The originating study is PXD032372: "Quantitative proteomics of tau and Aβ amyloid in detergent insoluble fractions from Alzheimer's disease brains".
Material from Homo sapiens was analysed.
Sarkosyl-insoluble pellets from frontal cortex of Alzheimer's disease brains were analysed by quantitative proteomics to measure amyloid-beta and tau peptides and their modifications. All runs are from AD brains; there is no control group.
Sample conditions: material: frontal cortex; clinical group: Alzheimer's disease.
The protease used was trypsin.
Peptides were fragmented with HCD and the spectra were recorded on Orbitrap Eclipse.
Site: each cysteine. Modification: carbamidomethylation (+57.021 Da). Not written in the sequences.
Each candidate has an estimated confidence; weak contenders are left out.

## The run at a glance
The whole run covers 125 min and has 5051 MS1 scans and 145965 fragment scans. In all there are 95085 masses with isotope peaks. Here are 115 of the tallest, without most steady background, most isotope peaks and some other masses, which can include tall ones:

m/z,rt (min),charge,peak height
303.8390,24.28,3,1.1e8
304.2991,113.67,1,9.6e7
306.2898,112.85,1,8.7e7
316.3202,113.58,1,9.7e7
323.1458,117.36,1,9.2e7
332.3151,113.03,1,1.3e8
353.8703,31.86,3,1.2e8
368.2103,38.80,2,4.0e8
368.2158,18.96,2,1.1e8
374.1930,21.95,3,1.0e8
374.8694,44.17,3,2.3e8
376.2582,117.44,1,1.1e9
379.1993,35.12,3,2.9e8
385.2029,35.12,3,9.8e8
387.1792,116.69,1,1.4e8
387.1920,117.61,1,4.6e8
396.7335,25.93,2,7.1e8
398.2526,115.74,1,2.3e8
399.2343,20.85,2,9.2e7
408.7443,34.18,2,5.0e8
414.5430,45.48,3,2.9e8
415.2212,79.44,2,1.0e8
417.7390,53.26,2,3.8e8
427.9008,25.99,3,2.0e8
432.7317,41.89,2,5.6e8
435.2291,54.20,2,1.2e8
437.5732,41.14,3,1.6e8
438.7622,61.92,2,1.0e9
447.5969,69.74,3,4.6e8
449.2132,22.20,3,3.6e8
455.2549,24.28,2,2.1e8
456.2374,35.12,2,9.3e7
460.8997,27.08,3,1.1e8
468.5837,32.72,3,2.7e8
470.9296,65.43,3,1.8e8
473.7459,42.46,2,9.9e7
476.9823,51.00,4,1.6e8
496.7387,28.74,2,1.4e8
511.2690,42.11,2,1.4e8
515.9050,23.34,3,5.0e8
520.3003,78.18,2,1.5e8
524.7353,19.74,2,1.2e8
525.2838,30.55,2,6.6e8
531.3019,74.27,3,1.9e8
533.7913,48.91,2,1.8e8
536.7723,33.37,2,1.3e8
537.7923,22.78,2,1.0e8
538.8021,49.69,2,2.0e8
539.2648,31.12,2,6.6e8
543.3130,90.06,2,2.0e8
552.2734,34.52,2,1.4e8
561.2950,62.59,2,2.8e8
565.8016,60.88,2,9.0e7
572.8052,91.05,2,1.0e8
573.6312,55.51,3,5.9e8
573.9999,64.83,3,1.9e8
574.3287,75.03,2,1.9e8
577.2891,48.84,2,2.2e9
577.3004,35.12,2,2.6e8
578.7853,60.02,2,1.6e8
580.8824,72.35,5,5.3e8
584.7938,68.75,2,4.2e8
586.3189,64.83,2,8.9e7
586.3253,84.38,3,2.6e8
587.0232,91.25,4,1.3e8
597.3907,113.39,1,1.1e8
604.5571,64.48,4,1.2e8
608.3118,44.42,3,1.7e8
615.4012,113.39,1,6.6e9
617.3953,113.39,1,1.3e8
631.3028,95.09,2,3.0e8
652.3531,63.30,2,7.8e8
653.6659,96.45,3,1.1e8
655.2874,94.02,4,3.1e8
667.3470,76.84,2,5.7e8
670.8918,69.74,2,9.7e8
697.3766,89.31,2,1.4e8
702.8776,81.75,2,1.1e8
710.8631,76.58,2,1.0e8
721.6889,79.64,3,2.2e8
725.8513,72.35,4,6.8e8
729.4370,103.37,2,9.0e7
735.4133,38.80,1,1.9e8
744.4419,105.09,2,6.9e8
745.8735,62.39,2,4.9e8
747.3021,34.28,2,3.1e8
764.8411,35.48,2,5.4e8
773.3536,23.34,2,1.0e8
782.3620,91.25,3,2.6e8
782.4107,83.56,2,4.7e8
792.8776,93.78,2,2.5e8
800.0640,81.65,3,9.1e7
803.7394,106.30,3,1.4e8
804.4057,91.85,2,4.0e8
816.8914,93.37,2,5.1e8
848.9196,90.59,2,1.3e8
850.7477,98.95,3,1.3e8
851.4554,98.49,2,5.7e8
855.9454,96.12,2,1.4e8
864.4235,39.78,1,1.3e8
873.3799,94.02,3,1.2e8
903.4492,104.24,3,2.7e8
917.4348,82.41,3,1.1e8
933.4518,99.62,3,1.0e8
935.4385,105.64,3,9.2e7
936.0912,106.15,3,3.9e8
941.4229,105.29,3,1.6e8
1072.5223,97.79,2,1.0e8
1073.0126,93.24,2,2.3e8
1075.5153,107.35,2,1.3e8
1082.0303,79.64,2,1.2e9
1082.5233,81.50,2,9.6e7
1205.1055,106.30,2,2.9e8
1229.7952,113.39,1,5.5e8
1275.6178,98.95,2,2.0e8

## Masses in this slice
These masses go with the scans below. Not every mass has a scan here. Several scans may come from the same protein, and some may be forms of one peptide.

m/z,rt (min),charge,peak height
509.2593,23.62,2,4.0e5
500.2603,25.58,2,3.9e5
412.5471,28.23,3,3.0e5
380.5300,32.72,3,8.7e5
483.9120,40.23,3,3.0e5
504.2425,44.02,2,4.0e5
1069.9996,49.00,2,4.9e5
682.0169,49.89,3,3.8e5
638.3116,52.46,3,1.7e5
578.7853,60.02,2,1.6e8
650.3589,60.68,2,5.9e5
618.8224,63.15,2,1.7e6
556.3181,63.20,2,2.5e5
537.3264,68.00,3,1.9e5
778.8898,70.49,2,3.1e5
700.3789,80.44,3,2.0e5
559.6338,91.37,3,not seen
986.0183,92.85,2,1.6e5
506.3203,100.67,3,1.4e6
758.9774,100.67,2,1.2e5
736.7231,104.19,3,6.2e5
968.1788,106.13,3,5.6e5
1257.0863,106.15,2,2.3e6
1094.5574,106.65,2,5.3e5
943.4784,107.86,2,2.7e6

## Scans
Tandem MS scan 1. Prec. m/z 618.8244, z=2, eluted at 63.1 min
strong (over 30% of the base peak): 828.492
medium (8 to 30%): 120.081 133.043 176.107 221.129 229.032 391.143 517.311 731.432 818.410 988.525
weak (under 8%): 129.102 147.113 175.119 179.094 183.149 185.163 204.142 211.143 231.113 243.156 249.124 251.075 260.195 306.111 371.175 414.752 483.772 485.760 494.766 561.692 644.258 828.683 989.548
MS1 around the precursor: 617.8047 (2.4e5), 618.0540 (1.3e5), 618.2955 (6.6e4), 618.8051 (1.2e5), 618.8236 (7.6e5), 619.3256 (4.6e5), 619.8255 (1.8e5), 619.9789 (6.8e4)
Assignments: -
Proposed sequence: none found

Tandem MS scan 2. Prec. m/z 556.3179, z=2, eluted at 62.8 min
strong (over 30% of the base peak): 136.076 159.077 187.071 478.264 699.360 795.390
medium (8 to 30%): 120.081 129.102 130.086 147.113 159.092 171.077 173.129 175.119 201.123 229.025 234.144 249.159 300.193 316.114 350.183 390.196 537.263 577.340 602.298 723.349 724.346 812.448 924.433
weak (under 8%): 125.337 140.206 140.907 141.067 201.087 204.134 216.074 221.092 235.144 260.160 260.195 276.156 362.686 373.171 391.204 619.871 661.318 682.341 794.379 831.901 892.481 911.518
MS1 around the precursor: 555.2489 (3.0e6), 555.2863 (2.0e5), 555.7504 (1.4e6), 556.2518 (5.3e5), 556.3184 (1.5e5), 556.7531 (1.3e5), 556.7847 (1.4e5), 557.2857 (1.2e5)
Assignments:
- 173.13: a2
- 175.12: y1
- 201.12: b2
- 300.19: b3
- 350.18: y6(2+)
- 602.30: y5
- 682.34: y6-NH3
- 699.36: y6
- 812.45: y7
- 911.52: y8
Proposed sequence: SLVLPPACVR, probability 0.99

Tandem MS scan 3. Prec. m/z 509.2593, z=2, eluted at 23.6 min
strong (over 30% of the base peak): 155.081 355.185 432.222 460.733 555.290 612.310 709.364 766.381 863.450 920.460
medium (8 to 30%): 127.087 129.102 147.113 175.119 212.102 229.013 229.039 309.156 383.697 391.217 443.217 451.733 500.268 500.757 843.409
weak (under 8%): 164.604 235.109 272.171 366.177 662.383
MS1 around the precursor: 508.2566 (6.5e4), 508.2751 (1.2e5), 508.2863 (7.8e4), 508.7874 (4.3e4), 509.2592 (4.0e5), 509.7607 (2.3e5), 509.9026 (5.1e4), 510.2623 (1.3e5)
Assignments:
- 127.09: a2
- 155.08: b2
- 175.12: y1
- 212.10: internal GPG
- 309.16: b4
- 355.19: y7(2+)
- 383.70: y8(2+)
- 432.22: y9(2+)
- 451.73: y10-H2O(2+)
- 460.73: y10(2+)
- 555.29: y5
- 612.31: y6
- 709.36: y7
- 766.38: y8
- 920.46: y10
Proposed sequence: PGPGPGPGPER, probability 0.99

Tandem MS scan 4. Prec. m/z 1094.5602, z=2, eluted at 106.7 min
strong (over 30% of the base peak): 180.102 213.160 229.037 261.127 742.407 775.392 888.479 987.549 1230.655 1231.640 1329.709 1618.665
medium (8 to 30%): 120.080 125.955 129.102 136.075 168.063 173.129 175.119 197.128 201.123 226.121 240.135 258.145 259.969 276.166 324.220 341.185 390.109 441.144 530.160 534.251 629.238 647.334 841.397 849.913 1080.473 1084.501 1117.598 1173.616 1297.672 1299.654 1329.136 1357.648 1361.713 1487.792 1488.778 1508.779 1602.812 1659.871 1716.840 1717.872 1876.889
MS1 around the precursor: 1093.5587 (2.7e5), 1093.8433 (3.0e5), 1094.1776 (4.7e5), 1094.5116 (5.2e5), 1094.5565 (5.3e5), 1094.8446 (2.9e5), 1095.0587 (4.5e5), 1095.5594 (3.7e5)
Assignments:
- 173.13: internal TV-CO
- 175.12: y1
- 201.12: internal TV
- 213.16: b2
- 240.14: internal GTV-H2O
- 258.15: internal GTV
- 276.17: y2
- 390.11: internal CGGD
- 534.25: y4
- 647.33: y5
- 775.39: y7
- 841.40: b9-H2O
- 888.48: y8
- 987.55: y9
- 1173.62: y10
- 1230.66: y11
- 1329.71: y12
- 1487.79: y14
- 1602.81: y15
- 1716.84: y17
- 1876.89: y18
Proposed sequence: VLVCGGDGTVGWVLGALEETR, probability 0.99

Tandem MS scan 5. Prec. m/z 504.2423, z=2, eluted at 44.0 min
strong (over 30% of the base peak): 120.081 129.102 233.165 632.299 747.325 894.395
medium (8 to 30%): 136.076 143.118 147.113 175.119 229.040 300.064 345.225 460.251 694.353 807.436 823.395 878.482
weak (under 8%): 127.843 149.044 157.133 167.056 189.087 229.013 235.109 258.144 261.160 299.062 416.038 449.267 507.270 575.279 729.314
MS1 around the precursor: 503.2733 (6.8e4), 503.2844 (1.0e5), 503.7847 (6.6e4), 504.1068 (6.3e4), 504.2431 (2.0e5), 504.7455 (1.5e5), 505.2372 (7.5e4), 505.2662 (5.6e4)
Assignments:
- 120.08: imm F
- 175.12: y1
- 233.17: a2
- 261.16: b2
- 345.23: y3
- 460.25: y4
- 575.28: y5
- 632.30: y6
- 729.31: y7-H2O
- 747.33: y7
- 894.40: y8
Proposed sequence: IFDGDDAVR, probability 0.99

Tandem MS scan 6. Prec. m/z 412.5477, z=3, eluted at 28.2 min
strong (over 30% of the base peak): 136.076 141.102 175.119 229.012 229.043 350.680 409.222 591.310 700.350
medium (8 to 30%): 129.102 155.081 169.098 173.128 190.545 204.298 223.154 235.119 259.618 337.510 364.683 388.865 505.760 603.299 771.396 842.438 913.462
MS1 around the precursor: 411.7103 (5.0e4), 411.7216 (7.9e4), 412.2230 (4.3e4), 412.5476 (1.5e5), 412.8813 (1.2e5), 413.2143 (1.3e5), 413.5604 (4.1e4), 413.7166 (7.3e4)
Assignments:
- 141.10: a2
- 155.08: internal PG
- 169.10: b2
- 175.12: y1
- 337.51: y10(3+)
- 350.68: y6(2+)
- 409.22: y3
- 505.76: y10(2+)
- 603.30: y5
- 700.35: y6
- 771.40: y7
- 842.44: y8
- 913.46: y9
Proposed sequence: APGPAAAPGHSFR, probability 0.99

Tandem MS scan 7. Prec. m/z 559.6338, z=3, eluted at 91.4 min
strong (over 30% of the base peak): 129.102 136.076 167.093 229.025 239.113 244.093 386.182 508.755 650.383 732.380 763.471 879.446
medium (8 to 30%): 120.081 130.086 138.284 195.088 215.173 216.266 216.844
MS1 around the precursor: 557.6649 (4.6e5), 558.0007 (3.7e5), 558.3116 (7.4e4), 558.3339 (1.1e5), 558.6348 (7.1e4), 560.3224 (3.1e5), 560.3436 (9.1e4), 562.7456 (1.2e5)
Assignments: -
Proposed sequence: unknown

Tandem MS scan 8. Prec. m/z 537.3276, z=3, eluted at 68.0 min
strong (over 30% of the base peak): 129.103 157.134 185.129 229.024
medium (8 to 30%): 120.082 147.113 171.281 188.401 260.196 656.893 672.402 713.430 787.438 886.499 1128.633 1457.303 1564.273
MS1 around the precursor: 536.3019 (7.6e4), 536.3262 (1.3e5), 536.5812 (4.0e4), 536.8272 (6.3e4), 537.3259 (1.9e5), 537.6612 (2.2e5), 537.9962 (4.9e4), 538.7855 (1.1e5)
Assignments:
- 129.10: y1-H2O
- 147.11: y1
- 157.13: a2
- 185.13: b2
- 260.20: y2
- 656.89: y13(2+)
- 672.40: y7
- 713.43: y14(2+)
- 787.44: y8
- 886.50: y9
- 1128.63: y11
Proposed sequence: IALALNKVDGANVALK, probability 0.99

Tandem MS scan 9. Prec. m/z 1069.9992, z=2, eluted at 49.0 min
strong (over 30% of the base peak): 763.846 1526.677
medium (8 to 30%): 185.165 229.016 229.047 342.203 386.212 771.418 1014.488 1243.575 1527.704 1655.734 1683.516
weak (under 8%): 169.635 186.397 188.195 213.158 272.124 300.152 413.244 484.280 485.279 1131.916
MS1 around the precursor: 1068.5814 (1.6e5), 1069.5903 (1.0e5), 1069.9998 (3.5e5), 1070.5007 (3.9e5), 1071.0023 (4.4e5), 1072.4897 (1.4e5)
Assignments:
- 185.17: a2
- 213.16: b2
- 272.12: internal EAA
- 342.20: b3
- 386.21: y4
- 413.24: b4
- 484.28: b5
- 485.28: y5
- 763.85: y18(2+)
- 771.42: y9
- 1014.49: y12
- 1243.58: y15
- 1526.68: y18
- 1655.73: y19
Proposed sequence: IVEAAEPGEGGDGADGSAAVGPGR, probability 0.90

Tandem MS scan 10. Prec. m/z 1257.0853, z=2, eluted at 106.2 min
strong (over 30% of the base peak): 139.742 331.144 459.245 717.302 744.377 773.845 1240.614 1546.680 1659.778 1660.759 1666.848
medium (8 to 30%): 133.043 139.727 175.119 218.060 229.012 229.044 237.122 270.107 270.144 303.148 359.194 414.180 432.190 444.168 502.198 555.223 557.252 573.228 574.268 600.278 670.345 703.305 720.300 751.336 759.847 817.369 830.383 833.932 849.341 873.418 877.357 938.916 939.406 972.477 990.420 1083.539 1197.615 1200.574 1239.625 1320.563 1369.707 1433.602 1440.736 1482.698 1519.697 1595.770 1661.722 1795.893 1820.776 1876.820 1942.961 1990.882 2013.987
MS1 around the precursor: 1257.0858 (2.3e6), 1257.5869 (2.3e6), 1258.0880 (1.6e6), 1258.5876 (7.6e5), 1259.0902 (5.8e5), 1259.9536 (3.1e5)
Assignments:
- 133.04: imm C(cam)
- 237.12: y2
- 331.14: internal ICG
- 359.19: internal GITS
- 432.19: internal CGIT
- 444.17: b4
- 557.25: b5
- 670.35: b6
- 717.30: b12(2+)
- 773.85: b13(2+)
- 817.37: b7
- 830.38: b14(2+)
- 938.92: b16(2+)
- 1433.60: b12
- 1546.68: b13
- 1595.77: b14-CH4SO
- 1659.78: b14
- 1876.82: b16
Proposed sequence: ADQELLM(+15.99)YSHDNIICGITSVAF, probability 0.90

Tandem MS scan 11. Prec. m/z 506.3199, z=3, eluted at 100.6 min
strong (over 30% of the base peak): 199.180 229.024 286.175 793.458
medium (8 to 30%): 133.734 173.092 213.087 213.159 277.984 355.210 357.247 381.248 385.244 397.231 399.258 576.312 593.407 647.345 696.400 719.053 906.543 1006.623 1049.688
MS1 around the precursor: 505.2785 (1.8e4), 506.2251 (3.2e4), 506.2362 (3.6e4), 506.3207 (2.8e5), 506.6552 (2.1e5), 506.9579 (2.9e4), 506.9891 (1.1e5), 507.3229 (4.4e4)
Assignments:
- 173.09: internal TA
- 199.18: a2
- 213.09: internal PD
- 213.16: internal LV
- 286.18: internal LTA
- 355.21: y3
- 381.25: b4-H2O
- 385.24: internal TALV
- 397.23: y7(2+)
- 399.26: b4
- 576.31: internal PDLLH
- 593.41: b6-H2O
- 696.40: y6
- 793.46: y7
- 906.54: y8
Proposed sequence: LLTALVLPDLLHAK, probability 0.90

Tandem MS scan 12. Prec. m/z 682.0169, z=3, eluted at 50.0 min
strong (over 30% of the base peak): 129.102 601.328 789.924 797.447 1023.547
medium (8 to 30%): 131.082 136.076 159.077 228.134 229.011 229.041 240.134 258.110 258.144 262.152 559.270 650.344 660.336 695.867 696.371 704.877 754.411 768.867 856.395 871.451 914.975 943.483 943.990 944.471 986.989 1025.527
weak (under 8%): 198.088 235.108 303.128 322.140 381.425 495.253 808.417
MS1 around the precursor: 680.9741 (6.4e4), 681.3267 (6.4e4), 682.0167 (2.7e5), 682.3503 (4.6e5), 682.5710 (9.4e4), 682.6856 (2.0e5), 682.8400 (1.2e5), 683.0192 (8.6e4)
Assignments:
- 131.08: a2
- 136.08: imm Y
- 159.08: b2
- 198.09: b3-H2O
- 228.13: internal VQ
- 235.11: internal YA
- 240.13: internal EK-H2O
- 258.11: internal QE
- 258.14: internal EK
- 262.15: y2
- 303.13: b4
- 322.14: internal SYA
- 601.33: y5
- 695.87: y12-H2O(2+)
- 696.37: y12-NH3(2+)
- 704.88: y12(2+)
- 754.41: y13(2+)
- 789.92: y14(2+)
- 797.45: y7
- 871.45: y15(2+)
- 914.98: y16(2+)
- 943.48: y17(2+)
- 943.99: y17(2+)+i
- 986.99: y18(2+)
- 1023.55: y9
Proposed sequence: ASGSYAVQEKPEPVPLESR, probability 0.99

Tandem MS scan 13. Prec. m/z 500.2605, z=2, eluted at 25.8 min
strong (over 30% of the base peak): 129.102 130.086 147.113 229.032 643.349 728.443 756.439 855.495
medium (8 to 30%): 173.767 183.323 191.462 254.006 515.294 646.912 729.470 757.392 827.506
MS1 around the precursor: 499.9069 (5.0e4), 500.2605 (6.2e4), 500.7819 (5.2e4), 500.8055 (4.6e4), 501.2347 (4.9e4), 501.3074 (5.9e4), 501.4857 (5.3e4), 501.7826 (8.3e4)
Assignments: -
Proposed sequence: none found

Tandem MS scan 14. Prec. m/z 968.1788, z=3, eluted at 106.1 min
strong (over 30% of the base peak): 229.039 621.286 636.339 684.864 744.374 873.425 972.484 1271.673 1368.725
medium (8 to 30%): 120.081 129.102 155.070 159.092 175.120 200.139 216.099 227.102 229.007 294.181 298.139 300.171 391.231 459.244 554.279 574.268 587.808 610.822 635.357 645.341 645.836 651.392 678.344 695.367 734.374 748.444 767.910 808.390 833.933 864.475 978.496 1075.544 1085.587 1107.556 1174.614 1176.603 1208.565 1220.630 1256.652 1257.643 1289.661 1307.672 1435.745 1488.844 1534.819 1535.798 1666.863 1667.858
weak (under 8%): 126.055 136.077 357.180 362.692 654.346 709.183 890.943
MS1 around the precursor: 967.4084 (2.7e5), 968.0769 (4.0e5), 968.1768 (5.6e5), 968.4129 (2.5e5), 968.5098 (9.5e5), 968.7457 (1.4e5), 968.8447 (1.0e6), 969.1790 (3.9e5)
Assignments:
- 120.08: imm F
- 129.10: y1-H2O
- 159.09: imm W
- 216.10: internal SQ
- 294.18: y2
- 300.17: b2
- 357.18: internal INE
- 554.28: b10(2+)
- 587.81: y10(2+)
- 610.82: b11(2+)
- 621.29: y5
- 635.36: internal PPPVML
- 636.34: y11(2+)
- 645.34: b12-H2O(2+)
- 645.84: b12-NH3(2+)
- 651.39: internal PPVMLL
- 654.35: b12(2+)
- 684.86: y12(2+)
- 734.37: y6
- 767.91: b14(2+)
- 864.48: b8
- 978.50: y8
- 1107.56: b10
- 1174.61: y10
- 1220.63: b11
- 1271.67: y11
- 1289.66: b12-H2O
- 1307.67: b12
- 1368.73: y12
- 1435.75: b13
- 1534.82: b14
Proposed sequence: LWGVAHSINELSQVPPPVMLLPDDFK, probability 0.99

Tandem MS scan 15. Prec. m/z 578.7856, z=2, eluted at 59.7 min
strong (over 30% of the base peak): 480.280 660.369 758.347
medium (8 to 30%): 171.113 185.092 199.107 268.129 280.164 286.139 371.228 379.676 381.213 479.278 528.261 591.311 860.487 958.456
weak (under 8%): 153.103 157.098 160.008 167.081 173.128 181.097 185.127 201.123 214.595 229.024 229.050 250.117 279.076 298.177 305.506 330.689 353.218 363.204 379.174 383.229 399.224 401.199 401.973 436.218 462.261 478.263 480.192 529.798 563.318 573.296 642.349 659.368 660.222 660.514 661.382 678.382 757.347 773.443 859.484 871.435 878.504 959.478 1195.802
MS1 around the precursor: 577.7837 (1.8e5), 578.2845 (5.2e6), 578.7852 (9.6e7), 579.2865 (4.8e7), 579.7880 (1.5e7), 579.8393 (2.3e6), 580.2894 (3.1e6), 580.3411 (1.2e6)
Assignments: -
Proposed sequence: no confident match

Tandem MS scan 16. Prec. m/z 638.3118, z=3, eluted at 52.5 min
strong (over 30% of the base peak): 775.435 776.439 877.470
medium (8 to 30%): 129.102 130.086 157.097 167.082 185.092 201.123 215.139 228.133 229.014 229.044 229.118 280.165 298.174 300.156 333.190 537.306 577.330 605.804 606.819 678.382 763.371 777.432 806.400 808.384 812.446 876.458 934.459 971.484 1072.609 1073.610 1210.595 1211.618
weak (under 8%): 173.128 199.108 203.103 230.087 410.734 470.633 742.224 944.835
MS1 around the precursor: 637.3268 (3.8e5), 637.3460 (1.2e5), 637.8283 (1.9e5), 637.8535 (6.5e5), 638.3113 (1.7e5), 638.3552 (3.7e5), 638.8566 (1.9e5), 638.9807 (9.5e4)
Assignments:
- 129.10: a2
- 157.10: b2
- 228.13: b3
- 333.19: y3
- 605.80: y12(2+)
- 763.37: y7
- 971.48: y9
- 1210.60: y12
Proposed sequence: GVAASTTDPAAAHAMLDSAR, probability 0.90

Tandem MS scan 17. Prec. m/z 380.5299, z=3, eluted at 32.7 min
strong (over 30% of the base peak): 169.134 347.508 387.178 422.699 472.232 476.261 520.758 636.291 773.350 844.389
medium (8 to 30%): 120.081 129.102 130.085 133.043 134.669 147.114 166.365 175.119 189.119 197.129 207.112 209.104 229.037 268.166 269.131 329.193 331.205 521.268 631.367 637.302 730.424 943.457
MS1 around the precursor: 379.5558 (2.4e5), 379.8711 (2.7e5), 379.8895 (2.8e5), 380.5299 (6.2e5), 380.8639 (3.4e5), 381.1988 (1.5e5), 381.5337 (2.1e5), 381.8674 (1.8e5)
Assignments:
- 120.08: imm F
- 133.04: imm C(cam)
- 169.13: a2
- 175.12: y1
- 197.13: b2
- 209.10: internal AH
- 268.17: internal PVA
- 329.19: y3
- 347.51: y9(3+)
- 387.18: y6(2+)
- 422.70: y7(2+)
- 472.23: y8(2+)
- 476.26: y4
- 520.76: y9(2+)
- 636.29: y5
- 773.35: y6
- 844.39: y7
- 943.46: y8
Proposed sequence: VPVAHCFGPR, probability 0.99

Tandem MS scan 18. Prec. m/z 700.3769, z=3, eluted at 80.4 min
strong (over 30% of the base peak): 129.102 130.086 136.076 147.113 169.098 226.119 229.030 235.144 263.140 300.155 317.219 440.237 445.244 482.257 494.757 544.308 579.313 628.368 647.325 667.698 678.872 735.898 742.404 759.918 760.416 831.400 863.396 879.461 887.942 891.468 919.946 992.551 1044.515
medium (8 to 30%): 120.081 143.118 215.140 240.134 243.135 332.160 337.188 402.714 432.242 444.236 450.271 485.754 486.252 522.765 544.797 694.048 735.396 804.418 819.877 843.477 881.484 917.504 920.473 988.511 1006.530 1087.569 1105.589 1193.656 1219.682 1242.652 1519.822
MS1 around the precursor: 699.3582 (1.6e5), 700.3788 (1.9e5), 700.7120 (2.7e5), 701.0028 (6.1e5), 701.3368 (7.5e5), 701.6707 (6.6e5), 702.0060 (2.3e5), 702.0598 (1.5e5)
Assignments:
- 129.10: y1-H2O
- 130.09: y1-NH3
- 136.08: imm Y
- 147.11: y1
- 215.14: a2
- 243.14: b2
- 300.16: b3
- 332.16: internal PAY
- 445.24: internal IPAY
- 522.77: y9(2+)
- 647.33: y5
- 1044.52: y9
- 1242.65: y11
Proposed sequence: LEGIPAYIVVPQTAPDCKK, probability 0.90

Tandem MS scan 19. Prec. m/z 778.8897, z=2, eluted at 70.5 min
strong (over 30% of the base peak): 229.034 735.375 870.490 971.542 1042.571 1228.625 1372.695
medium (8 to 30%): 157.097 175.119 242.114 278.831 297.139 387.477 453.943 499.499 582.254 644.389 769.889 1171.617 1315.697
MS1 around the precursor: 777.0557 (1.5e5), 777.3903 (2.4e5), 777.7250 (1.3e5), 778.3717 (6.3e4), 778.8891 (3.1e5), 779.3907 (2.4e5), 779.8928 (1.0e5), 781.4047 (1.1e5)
Assignments:
- 157.10: a2
- 175.12: y1
- 242.11: b3
- 644.39: y5
- 735.38: y14(2+)
- 769.89: precursor-H2O(2+)
- 870.49: y7
- 971.54: y8
- 1042.57: y9
- 1171.62: y10
- 1228.63: y11
- 1372.70: y13
Proposed sequence: SPGSGEATPEAWVIR, probability 0.99

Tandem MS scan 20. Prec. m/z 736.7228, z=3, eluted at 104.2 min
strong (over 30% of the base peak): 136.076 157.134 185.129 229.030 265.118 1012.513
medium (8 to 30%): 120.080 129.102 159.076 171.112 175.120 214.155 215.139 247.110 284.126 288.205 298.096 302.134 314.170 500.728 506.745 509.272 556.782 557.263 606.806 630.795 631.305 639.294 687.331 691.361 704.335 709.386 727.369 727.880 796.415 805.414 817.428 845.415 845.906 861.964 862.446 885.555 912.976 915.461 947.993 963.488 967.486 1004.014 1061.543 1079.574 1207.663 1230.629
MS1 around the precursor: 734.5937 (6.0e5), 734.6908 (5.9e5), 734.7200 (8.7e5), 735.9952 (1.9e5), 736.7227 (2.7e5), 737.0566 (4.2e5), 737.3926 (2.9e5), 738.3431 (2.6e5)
Assignments:
- 120.08: imm F
- 129.10: y1-H2O
- 157.13: a2
- 185.13: b2
- 302.13: internal EAT
- 314.17: b3
- 509.27: y4
- 556.78: b10-NH3(2+)
- 709.39: y6
- 796.42: y13-H2O(2+)
- 805.41: y13(2+)
- 861.96: y14(2+)
- 915.46: b16-NH3(2+)
- 947.99: y16(2+)
- 1004.01: y17-NH3(2+)
- 1012.51: y17(2+)
- 1061.54: y9-H2O
- 1079.57: y9
- 1207.66: y10
Proposed sequence: ALEATIECIKQELTVFQSK, probability 0.90

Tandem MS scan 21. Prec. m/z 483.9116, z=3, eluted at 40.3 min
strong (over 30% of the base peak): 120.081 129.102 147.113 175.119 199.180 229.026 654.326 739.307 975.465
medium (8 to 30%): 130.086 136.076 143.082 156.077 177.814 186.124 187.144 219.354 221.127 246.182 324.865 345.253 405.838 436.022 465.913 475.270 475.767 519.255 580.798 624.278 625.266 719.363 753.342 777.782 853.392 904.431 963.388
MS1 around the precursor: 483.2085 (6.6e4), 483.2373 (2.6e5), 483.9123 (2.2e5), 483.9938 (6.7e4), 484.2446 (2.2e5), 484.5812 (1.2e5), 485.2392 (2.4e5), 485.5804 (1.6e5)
Assignments:
- 120.08: imm F
- 129.10: y1-H2O
- 130.09: y1-NH3
- 143.08: b2
- 147.11: y1
- 246.18: y2
- 345.25: y3
- 475.27: b5
- 580.80: y11(2+)
- 654.33: y12(2+)
- 904.43: y8
- 975.47: y9
Proposed sequence: AAFGKADDDDVVVK, probability 0.99

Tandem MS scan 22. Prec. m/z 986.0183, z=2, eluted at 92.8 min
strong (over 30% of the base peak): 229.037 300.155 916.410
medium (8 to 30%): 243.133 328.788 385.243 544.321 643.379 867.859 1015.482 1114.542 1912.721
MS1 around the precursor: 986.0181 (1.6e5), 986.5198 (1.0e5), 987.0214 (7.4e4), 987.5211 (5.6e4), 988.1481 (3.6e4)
Against scan 18, the neutral mass is about 128.09 Da lighter. The peaks in common include that scan's b2 and b3. Shifted by that mass: scan 18's y9 to 916.41 (y8 here), y11 to 1114.54 (y10 here).
Assignments:
- 243.13: b2
- 300.16: b3
- 643.38: internal PAYIVV
- 916.41: y8
- 1015.48: y9
- 1114.54: y10
Proposed sequence: LEGIPAYIVVPQTAPDCK, probability 0.90

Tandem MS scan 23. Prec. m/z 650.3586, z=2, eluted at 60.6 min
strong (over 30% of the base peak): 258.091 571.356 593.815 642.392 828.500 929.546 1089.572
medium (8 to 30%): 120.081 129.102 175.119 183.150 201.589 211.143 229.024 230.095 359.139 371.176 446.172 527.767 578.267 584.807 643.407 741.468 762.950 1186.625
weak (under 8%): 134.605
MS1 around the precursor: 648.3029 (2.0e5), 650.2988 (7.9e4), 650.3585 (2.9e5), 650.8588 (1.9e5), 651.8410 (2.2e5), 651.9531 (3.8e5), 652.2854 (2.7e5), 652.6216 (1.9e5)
Assignments:
- 175.12: y1
- 183.15: a2
- 211.14: b2
- 230.10: internal PC-CO
- 258.09: internal PC
- 359.14: internal PCT
- 371.18: b3
- 446.17: internal PCTS
- 571.36: y5
- 584.81: y11-H2O(2+)
- 593.82: y11(2+)
- 642.39: y6
- 741.47: y7
- 828.50: y8
- 929.55: y9
- 1089.57: y10
- 1186.63: y11
Proposed sequence: IPCTSVAPSLVR, probability 0.99

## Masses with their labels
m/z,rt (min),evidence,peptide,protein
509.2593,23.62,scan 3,PGPGPGPGPER,DGKQ
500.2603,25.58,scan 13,not assigned,-
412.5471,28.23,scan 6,APGPAAAPGHSFR,DGKQ
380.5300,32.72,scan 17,VPVAHCFGPR,DGKQ
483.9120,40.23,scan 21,AAFGKADDDDVVVK,TLN2
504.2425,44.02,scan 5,IFDGDDAVR,DGKQ
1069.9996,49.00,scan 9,IVEAAEPGEGGDGADGSAAVGPGR,DGKQ
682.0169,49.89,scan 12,ASGSYAVQEKPEPVPLESR,NACC2
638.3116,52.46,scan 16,GVAASTTDPAAAHAMLDSAR,TLN2
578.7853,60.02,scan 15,not assigned,-
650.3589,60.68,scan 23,IPCTSVAPSLVR,DGKQ
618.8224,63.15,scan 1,not assigned,-
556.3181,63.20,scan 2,SLVLPPACVR,DGKQ
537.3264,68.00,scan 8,IALALNKVDGANVALK,SEC31A
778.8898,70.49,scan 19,SPGSGEATPEAWVIR,DGKQ
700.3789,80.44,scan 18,LEGIPAYIVVPQTAPDCKK,SRR
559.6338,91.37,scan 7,not assigned,-
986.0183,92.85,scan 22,LEGIPAYIVVPQTAPDCK,SRR
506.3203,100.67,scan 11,LLTALVLPDLLHAK,DGKQ
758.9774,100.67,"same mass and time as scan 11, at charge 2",LLTALVLPDLLHAK,DGKQ
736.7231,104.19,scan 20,ALEATIECIKQELTVFQSK,TLN2
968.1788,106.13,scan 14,LWGVAHSINELSQVPPPVMLLPDDFK,PIP4K2C
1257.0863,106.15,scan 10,ADQELLM(+15.99)YSHDNIICGITSVAF,GNB2
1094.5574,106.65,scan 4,VLVCGGDGTVGWVLGALEETR,DGKQ
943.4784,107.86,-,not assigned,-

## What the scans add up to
- Scans 2, 3, 4, 5, 6, 9, 11, 17, 19 and 23: 10 peptides of Diacylglycerol kinase theta (DGKQ, P52824). These scans cover residues 37-47, 52-64, 106-127, 241-250, 264-287, 302-310, 376-390, 568-581 and 641-661 of its 942 residues.
- Scans 16, 20 and 21: 3 peptides of Talin-2 (TLN2, Q9Y4G6). These scans cover residues 1139-1158, 2146-2164 and 2478-2491 of its 2542 residues.
- Scans 18 and 22: 2 peptides of Serine racemase (SRR, Q9GZT4). These scans cover residues 97-115 of its 340 residues.